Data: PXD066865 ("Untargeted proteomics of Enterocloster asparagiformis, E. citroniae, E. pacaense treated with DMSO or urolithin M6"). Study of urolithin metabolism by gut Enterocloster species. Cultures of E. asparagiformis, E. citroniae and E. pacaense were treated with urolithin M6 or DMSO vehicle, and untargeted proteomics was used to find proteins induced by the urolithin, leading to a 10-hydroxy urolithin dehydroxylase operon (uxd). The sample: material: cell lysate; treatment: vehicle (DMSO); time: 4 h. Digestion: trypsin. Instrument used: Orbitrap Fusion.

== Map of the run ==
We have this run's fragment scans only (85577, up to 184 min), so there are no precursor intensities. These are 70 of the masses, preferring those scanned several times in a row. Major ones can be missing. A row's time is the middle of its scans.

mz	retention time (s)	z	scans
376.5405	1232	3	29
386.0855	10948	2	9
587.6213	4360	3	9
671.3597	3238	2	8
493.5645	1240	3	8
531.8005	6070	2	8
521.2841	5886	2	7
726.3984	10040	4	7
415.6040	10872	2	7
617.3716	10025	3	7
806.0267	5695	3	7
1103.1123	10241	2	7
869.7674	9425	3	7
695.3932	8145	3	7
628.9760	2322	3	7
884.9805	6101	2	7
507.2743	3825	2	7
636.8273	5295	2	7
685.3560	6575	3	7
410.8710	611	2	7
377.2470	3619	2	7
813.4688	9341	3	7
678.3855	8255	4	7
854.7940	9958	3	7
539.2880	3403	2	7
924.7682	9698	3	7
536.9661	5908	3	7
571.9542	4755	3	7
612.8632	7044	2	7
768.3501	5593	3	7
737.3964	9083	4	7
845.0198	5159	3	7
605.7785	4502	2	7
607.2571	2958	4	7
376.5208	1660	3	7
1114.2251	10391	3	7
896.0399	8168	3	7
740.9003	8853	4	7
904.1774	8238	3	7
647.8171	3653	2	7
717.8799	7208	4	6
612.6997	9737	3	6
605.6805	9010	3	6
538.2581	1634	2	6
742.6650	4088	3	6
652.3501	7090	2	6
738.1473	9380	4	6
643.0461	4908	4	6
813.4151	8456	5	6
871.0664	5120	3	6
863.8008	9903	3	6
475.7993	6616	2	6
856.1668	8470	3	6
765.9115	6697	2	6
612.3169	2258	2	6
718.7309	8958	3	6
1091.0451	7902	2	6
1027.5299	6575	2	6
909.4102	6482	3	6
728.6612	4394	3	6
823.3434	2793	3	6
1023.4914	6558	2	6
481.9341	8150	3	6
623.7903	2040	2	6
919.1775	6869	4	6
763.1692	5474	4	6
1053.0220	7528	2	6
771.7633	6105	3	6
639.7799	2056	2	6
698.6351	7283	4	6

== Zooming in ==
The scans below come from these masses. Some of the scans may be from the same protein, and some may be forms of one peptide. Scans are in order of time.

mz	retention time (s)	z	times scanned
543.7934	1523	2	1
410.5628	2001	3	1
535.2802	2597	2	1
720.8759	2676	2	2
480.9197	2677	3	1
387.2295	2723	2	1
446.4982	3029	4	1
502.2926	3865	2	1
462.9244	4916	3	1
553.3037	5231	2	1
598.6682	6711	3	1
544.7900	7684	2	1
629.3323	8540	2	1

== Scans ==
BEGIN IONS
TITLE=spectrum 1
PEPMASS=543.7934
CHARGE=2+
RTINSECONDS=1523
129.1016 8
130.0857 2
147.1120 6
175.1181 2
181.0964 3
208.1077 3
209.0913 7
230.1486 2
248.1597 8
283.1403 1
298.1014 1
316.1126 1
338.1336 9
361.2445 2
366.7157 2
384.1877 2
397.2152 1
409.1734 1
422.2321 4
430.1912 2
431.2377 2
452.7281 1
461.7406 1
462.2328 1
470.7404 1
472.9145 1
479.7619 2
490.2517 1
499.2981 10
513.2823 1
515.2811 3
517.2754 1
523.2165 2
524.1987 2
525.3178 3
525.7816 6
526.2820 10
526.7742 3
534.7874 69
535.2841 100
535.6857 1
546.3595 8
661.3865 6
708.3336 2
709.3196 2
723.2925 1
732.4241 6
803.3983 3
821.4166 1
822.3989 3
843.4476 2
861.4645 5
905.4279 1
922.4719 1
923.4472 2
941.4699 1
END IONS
Best hit: QPEADGKITK - secure
Assignments: y1-H2O (129.1016) | y1-NH3 (130.0857) | y1 (147.1120) | b2-H2O (208.1077) | b2-NH3 (209.0913) | y2-H2O (230.1486) | y2 (248.1597) | EAD-H2O internal (298.1014) | EAD internal (316.1126) | b3-NH3 (338.1336) | y3 (361.2445) | y7++ (366.7157) | b4-NH3 (409.1734) | y8-H2O++ (422.2321) | y8++ (431.2377) | b9++ (470.7404) | y9++ (479.7619) | b5-H2O (523.2165) | b5-NH3 (524.1987) | parent-H2O++ (534.7874) | parent-NH3++ (535.2841) | y5 (546.3595) | y6 (661.3865) | b7-H2O (708.3336) | b7-NH3 (709.3196) | y7 (732.4241) | b8-H2O (821.4166) | b8-NH3 (822.3989) | y8-H2O (843.4476) | y8 (861.4645) | b9-NH3 (923.4472)

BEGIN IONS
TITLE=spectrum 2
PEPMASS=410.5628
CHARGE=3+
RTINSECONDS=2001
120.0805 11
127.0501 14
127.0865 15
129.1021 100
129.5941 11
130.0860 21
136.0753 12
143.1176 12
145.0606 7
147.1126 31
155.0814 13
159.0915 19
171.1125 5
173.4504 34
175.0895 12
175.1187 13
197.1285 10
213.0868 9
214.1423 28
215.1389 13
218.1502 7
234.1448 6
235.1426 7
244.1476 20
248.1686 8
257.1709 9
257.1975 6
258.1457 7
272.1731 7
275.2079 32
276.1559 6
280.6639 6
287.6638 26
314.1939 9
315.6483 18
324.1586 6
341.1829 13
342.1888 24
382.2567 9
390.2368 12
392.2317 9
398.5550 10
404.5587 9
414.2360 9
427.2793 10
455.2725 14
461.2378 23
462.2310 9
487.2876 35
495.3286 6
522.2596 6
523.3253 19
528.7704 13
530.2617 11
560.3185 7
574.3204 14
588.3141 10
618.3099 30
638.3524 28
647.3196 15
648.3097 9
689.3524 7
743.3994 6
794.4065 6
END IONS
Best hit: ELKGLDSPDKK - secure
Assignments: y1-H2O (129.1021) | y2-NH3++ (129.5941) | y1-NH3 (130.0860) | y1 (147.1126) | a2 (215.1389) | y4-H2O++ (235.1426) | y4++ (244.1476) | y2-H2O (257.1975) | y2 (275.2079) | y5++ (287.6638) | PDK internal (341.1829) | y3 (390.2368) | parent-H2O+++ (404.5587) | KGLD internal (414.2360) | y4 (487.2876) | b5-H2O (523.3253) | y5 (574.3204) | b6-H2O (638.3524) | y6 (689.3524) | b7 (743.3994)

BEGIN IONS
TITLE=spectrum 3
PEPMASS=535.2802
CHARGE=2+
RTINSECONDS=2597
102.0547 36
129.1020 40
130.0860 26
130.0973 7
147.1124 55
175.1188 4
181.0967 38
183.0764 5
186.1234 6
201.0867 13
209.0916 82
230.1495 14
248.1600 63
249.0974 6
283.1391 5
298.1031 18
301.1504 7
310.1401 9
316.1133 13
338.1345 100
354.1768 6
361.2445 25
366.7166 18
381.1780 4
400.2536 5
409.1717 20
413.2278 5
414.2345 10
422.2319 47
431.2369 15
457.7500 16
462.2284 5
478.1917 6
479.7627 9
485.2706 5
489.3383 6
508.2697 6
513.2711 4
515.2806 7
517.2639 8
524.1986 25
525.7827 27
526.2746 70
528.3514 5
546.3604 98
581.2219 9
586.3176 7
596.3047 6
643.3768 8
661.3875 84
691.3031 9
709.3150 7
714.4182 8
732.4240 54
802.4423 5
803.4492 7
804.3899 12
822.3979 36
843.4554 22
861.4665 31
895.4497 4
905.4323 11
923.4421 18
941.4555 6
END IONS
Compared with scan 1, the neutral mass is about 17.03 Da lighter. The peaks in common include scan 1's y3, y5, y6, y7, y7++, y8, y8++ and y9++. Shifted by that mass, divided by the ion's charge: that scan's b9++ to 462.2284.
Best hit: [-17.0265]-QPEADGKITK - secure
Assignments: imm(E) (102.0547) | y1-H2O (129.1020) | y1-NH3 (130.0860) | y1 (147.1124) | a2 (181.0967) | EA-H2O internal (183.0764) | GK internal (186.1234) | EA internal (201.0867) | b2 (209.0916) | y2-H2O (230.1495) | y2 (248.1600) | EAD-H2O internal (298.1031) | DGK internal (301.1504) | a3 (310.1401) | EAD internal (316.1133) | b3 (338.1345) | y3 (361.2445) | y7++ (366.7166) | a4 (381.1780) | GKIT internal (400.2536) | b4 (409.1717) | DGKI internal (414.2345) | y8-H2O++ (422.2319) | y8++ (431.2369) | b9++ (462.2284) | y9++ (479.7627) | y4 (489.3383) | b5 (524.1986) | parent-H2O++ (526.2746) | y5-H2O (528.3514) | y5 (546.3604) | b6 (581.2219) | y6-H2O (643.3768) | y6 (661.3875) | b7-H2O (691.3031) | b7 (709.3150) | y7-H2O (714.4182) | y7 (732.4240) | b8-H2O (804.3899) | b8 (822.3979) | y8-H2O (843.4554) | y8 (861.4665) | a9 (895.4497) | b9-H2O (905.4323) | b9 (923.4421)

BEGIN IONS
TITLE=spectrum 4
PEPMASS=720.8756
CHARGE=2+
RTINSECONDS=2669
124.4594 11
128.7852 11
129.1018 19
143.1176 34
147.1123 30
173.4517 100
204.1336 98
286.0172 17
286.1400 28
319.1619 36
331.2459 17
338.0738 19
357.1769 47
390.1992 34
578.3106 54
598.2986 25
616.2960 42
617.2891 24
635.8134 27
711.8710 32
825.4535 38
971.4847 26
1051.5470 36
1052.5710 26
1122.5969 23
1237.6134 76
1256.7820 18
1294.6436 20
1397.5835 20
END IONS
Best hit: AVDAIARQPEADGK - secure
Assignments: y1-H2O (129.1018) | a2 (143.1176) | y1 (147.1123) | y2 (204.1336) | b3 (286.1400) | y3 (319.1619) | b4 (357.1769) | y4 (390.1992) | y11++ (578.3106) | y6 (616.2960) | y12++ (635.8134) | parent-H2O++ (711.8710) | b8 (825.4535) | y9 (971.4847) | b10 (1051.5470) | b11 (1122.5969) | b12 (1237.6134) | b13 (1294.6436)

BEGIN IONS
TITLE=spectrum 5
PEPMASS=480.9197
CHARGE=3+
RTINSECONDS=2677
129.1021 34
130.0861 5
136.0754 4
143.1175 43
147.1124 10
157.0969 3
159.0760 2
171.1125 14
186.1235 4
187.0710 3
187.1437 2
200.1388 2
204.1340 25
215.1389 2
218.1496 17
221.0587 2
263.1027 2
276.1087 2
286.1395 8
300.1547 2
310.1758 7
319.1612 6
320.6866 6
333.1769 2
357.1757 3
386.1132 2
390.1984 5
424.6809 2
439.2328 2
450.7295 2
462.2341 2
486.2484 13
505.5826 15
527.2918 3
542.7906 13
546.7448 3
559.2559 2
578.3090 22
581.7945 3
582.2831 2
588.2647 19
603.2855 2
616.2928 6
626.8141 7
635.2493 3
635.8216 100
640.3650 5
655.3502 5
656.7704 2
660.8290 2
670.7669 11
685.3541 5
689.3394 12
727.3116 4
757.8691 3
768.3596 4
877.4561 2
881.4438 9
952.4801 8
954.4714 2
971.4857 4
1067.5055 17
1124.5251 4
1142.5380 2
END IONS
The same neutral mass as scan 4, at another charge and at about the same time. Recurring here: that scan's y1, y2, y3, y4, y6, y9, y11++ and y12++.
Best hit: AVDAIARQPEADGK - secure
Assignments: y1-H2O (129.1021) | y1-NH3 (130.0861) | a2 (143.1175) | y1 (147.1124) | DA-CO internal (159.0760) | b2 (171.1125) | y2-H2O (186.1235) | DA internal (187.0710) | y2 (204.1340) | b3 (286.1395) | DAI internal (300.1547) | y3 (319.1612) | b4 (357.1757) | y4 (390.1984) | y8++ (450.7295) | y9++ (486.2484) | y10++ (542.7906) | y11++ (578.3090) | y6 (616.2928) | y12-H2O++ (626.8141) | y12++ (635.8216) | y13++ (685.3541) | y9-NH3 (954.4714) | y9 (971.4857)

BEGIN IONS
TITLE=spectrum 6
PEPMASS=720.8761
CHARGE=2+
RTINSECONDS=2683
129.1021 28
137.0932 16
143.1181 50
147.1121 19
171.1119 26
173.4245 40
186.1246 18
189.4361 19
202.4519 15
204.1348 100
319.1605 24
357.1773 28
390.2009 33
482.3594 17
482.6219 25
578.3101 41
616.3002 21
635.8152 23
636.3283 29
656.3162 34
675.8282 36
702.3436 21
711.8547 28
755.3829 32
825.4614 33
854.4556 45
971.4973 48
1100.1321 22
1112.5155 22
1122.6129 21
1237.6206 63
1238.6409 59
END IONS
Same neutral mass as scan 5, at another charge and at about the same time. Shared peaks include that scan's y1, y2, y3, y4, y6, y9, y11++ and y12++.
Best hit: AVDAIARQPEADGK - secure
Assignments: y1-H2O (129.1021) | a2 (143.1181) | y1 (147.1121) | b2 (171.1119) | y2-H2O (186.1246) | y2 (204.1348) | y3 (319.1605) | b4 (357.1773) | y4 (390.2009) | y11++ (578.3101) | y6 (616.3002) | y12++ (635.8152) | b8 (825.4614) | y9 (971.4973) | b12 (1237.6206)

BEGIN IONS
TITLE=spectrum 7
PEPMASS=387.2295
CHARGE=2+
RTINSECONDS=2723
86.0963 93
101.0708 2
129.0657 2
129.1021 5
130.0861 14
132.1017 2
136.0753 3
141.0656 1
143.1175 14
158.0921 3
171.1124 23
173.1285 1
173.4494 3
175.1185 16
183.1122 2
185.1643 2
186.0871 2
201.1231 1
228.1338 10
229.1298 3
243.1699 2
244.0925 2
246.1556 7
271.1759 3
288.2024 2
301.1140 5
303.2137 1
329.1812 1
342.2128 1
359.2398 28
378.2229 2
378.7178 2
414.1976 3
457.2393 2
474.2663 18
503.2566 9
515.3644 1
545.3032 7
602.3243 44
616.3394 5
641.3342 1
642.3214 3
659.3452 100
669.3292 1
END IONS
Best hit: not identified
Part of the spectrum fits: LGGADIAR (2+, m/z 386.72): b2 (171.1124) | y1 (175.1185) | b3 (228.1338) | y2 (246.1556) | y3 (359.2398) | b5 (414.1976) | y4 (474.2663) | y5 (545.3032) | y6 (602.3243) | y7 (659.3452)

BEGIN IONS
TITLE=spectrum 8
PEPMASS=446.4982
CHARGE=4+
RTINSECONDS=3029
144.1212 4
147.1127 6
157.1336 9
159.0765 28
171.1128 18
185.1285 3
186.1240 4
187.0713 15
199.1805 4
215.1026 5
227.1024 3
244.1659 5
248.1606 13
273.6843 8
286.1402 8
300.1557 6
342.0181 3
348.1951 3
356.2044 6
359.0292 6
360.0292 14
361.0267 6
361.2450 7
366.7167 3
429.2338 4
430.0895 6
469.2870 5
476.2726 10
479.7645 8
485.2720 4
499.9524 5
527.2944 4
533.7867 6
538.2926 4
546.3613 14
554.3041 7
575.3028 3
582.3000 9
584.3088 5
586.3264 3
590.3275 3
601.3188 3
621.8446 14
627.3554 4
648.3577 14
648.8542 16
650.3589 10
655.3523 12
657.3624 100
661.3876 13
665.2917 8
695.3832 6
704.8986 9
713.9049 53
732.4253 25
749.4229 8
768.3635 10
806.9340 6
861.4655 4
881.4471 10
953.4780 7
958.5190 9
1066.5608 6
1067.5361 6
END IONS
Against scan 6, the neutral mass is about 342.23 Da heavier. The peaks in common include scan 6's b2 and y1. Moved by the same mass, divided by the ion's charge: that scan's y2 to 546.3613 (y5 here), y3 to 661.3876 (y6 here), y4 to 732.4253 (y7 here), y6 to 958.5190 (y9 here), y11++ to 749.4229 (y14++ here).
Best hit: AVDAIARQPEADGKITK - secure
Assignments: y1 (147.1127) | AI-CO internal (157.1336) | DA-CO internal (159.0765) | b2 (171.1128) | AI internal (185.1285) | GK internal (186.1240) | DA internal (187.0713) | VD internal (215.1026) | PE internal (227.1024) | y2 (248.1606) | y5++ (273.6843) | b3 (286.1402) | DAI internal (300.1557) | ARQ internal (356.2044) | y3 (361.2450) | y7++ (366.7167) | IARQ internal (469.2870) | y13+++ (476.2726) | y9++ (479.7645) | y14+++ (499.9524) | y15+++ (538.2926) | y5 (546.3613) | y11++ (621.8446) | y12-H2O++ (648.3577) | y12-NH3++ (648.8542) | y12++ (657.3624) | y6 (661.3876) | y13-H2O++ (704.8986) | y13++ (713.9049) | y7 (732.4253) | y14++ (749.4229) | y15++ (806.9340) | y8 (861.4655) | y9 (958.5190)

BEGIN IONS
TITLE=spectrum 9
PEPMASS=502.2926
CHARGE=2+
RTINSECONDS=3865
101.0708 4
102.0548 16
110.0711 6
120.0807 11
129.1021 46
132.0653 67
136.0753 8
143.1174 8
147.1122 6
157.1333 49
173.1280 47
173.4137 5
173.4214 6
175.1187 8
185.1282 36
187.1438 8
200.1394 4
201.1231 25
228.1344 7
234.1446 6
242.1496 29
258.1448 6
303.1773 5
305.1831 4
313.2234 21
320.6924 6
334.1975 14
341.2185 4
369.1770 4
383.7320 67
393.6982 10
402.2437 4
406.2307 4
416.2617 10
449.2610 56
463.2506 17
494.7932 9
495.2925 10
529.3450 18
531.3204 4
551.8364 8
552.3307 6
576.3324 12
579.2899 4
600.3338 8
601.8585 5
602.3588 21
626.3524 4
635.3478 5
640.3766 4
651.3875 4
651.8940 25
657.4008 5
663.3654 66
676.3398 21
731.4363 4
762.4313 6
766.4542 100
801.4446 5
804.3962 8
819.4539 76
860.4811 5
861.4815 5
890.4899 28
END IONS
Best hit: LAGVSLGTASK - secure
Assignments: y1-H2O (129.1021) | y1 (147.1122) | a2 (157.1333) | b2 (185.1282) | AGV internal (228.1344) | y2 (234.1446) | b3 (242.1496) | SLG internal (258.1448) | y3 (305.1831) | a4 (313.2234) | b4 (341.2185) | y4 (406.2307) | y5 (463.2506) | y6 (576.3324) | y7 (663.3654) | y8 (762.4313) | y9-H2O (801.4446) | y9 (819.4539) | y10 (890.4899)

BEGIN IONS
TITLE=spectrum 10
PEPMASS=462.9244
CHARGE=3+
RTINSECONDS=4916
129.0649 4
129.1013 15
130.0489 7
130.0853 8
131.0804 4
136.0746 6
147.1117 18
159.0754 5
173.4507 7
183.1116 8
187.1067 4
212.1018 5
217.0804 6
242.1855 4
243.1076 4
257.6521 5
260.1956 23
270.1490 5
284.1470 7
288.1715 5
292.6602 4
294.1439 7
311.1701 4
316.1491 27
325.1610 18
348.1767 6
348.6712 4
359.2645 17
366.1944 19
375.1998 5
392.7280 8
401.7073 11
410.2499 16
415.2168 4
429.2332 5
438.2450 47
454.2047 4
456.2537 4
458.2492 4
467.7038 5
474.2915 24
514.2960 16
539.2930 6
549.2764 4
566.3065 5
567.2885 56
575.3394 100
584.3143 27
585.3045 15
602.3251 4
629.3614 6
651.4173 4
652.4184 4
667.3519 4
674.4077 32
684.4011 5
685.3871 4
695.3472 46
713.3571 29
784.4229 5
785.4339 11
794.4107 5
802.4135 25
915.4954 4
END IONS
Best hit: EGRLEQVTDVLK - secure
Assignments: y1-H2O (129.1013) | y1-NH3 (130.0853) | y1 (147.1117) | a2 (159.0754) | TD internal (217.0804) | y2-H2O (242.1855) | y2 (260.1956) | b5-H2O++ (284.1470) | y5++ (288.1715) | VTD internal (316.1491) | b3-H2O (325.1610) | b6-H2O++ (348.1767) | b6-NH3++ (348.6712) | y3 (359.2645) | y7-H2O++ (392.7280) | VTDV internal (415.2168) | TDVL internal (429.2332) | b4-H2O (438.2450) | b4 (456.2537) | y4 (474.2915) | b5-H2O (567.2885) | y5 (575.3394) | y11++ (629.3614) | y6 (674.4077) | b6-H2O (695.3472) | b6 (713.3571) | y7-NH3 (785.4339) | b7-H2O (794.4107)

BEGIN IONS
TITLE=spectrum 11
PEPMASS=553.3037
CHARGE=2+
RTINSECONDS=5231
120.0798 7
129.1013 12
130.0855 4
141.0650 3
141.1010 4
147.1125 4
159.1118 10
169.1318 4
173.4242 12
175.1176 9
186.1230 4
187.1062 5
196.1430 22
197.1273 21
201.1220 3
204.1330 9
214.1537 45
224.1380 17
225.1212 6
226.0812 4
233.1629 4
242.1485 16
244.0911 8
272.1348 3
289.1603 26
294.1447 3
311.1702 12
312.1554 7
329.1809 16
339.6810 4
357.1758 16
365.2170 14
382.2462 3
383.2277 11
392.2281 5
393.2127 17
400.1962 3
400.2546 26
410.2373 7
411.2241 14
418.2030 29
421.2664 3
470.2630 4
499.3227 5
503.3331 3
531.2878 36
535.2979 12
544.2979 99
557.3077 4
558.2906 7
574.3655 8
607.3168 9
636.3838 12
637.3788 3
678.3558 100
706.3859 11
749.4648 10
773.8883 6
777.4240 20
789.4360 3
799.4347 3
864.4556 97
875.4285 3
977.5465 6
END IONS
Best hit: QLSVFIENR - secure
Assignments: imm(F) (120.0798) | SV-CO internal (159.1118) | y1 (175.1176) | SV internal (187.1062) | LS internal (201.1220) | a2 (214.1537) | b2-H2O (224.1380) | b2-NH3 (225.1212) | EN-H2O internal (226.0812) | b2 (242.1485) | EN internal (244.0911) | y2-NH3 (272.1348) | y2 (289.1603) | b3-H2O (311.1702) | b3-NH3 (312.1554) | b3 (329.1809) | y5++ (339.6810) | IEN internal (357.1758) | y3-H2O (400.1962) | b4-H2O (410.2373) | b4-NH3 (411.2241) | y3 (418.2030) | y4 (531.2878) | parent-H2O++ (544.2979) | b5-H2O (557.3077) | b5-NH3 (558.2906) | y5 (678.3558) | y6 (777.4240) | b7-H2O (799.4347) | y7 (864.4556) | y8 (977.5465)

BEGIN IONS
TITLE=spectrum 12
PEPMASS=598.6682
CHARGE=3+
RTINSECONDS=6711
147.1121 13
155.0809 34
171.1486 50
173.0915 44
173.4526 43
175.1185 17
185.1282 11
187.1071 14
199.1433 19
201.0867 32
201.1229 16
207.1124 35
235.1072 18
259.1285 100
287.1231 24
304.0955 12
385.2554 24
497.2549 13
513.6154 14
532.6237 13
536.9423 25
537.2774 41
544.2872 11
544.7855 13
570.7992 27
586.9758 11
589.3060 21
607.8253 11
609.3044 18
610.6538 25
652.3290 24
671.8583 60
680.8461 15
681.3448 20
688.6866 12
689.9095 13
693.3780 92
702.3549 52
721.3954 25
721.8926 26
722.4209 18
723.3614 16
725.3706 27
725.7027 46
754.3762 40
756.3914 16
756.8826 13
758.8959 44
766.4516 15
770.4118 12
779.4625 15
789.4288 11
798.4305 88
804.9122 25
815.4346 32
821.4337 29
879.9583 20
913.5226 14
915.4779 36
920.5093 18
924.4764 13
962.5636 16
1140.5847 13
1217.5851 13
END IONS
Best hit: VVGPVGADSVFHLALQGK - probable
Assignments: y1 (147.1121) | a2 (171.1486) | y2-NH3 (187.1071) | b2 (199.1433) | y15+++ (513.6154) | y16+++ (532.6237) | y11++ (607.8253) | y13++ (671.8583) | y14++ (721.3954) | y14++ 13C (721.8926) | y7 (766.4516) | y16-H2O++ (789.4288) | y16++ (798.4305) | b17-H2O++ (815.4346) | y8 (913.5226)

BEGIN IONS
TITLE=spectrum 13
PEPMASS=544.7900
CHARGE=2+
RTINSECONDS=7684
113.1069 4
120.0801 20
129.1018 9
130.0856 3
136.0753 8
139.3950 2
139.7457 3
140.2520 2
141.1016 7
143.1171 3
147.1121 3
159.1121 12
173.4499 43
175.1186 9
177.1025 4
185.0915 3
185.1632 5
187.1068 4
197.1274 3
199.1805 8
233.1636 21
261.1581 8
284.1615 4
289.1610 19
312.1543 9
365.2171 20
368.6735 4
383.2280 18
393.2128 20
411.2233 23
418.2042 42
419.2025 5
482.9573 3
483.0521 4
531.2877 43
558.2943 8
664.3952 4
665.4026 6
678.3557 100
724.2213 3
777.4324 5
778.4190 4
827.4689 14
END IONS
Relative to scan 11, this peptide measures about 17.03 Da lighter. Recurring here: scan 11's y1, y2, y3, y4 and y5. Shifted by that mass: that scan's b3 to 312.1543.
Best hit: [-17.0265]-QLSVFIENR - secure
Assignments: imm(F) (120.0801) | SV-CO internal (159.1121) | y1 (175.1186) | SV internal (187.1068) | a2 (197.1274) | FI-CO internal (233.1636) | FI internal (261.1581) | a3 (284.1615) | y2 (289.1610) | b3 (312.1543) | a4 (383.2280) | b4-H2O (393.2128) | b4 (411.2233) | y3 (418.2042) | y4 (531.2877) | b5 (558.2943) | y5 (678.3557)

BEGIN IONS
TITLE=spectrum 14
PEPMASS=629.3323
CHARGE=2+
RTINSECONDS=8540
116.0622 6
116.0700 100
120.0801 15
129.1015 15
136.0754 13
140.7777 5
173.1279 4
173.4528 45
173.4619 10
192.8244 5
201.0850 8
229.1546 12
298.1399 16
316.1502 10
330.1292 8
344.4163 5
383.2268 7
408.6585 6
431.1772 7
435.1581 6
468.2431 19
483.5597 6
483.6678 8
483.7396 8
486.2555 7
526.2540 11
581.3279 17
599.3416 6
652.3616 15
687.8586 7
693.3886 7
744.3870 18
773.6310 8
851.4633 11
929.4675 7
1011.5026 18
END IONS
Best hit: ESVLGLAEETLP - probable
Assignments: y1 (116.0700) | AE internal (201.0850) | y2 (229.1546) | b3-H2O (298.1399) | b3 (316.1502) | AEE internal (330.1292) | AEET internal (431.1772) | b5-H2O (468.2431) | b5 (486.2555) | b6-H2O (581.3279) | b6 (599.3416) | b7-H2O (652.3616) | b10-H2O (1011.5026)

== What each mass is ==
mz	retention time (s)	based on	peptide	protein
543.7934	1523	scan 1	QPEADGKITK	atpE
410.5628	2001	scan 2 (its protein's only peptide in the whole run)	ELKGLDSPDKK	Oxidoreductase (C0D550) (rests on one peptide)
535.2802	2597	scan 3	[-17.0265]-QPEADGKITK	atpE
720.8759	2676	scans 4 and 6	AVDAIARQPEADGK	atpE
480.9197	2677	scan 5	AVDAIARQPEADGK	atpE
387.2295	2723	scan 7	unknown	-
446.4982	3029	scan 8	AVDAIARQPEADGKITK	atpE
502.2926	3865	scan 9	LAGVSLGTASK	Sugar-binding domain protein (C0CX66)
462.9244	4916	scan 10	EGRLEQVTDVLK	ACT domain protein (C0D721)
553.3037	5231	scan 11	QLSVFIENR	ACT domain protein (C0D721)
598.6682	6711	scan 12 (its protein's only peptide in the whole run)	VVGPVGADSVFHLALQGK	4-hydroxythreonine-4-phosphate dehydrogenase (A0ABV2FRX8) (rests on one peptide)
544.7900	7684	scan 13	[-17.0265]-QLSVFIENR	ACT domain protein (C0D721)
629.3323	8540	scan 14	ESVLGLAEETLP	Sugar-binding domain protein (C0CX66)

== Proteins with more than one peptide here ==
- Scans 1, 3, 4, 5, 6 and 8: 3 peptides of ATP synthase subunit c (atpE, A0A3E2VHK7, Enterocloster citroniae). These scans cover residues 30-46 of its 74 residues.
- Scans 9 and 14: 2 peptides of Sugar-binding domain protein (CLOSTASPAR_01587, C0CX66, [Clostridium] asparagiforme). These scans cover residues 14-24 and 330-341 of its 341 residues.
- Scans 10, 11 and 13: 2 peptides of ACT domain protein (CLOSTASPAR_05068, C0D721, [Clostridium] asparagiforme). These scans cover residues 5-25 of its 140 residues.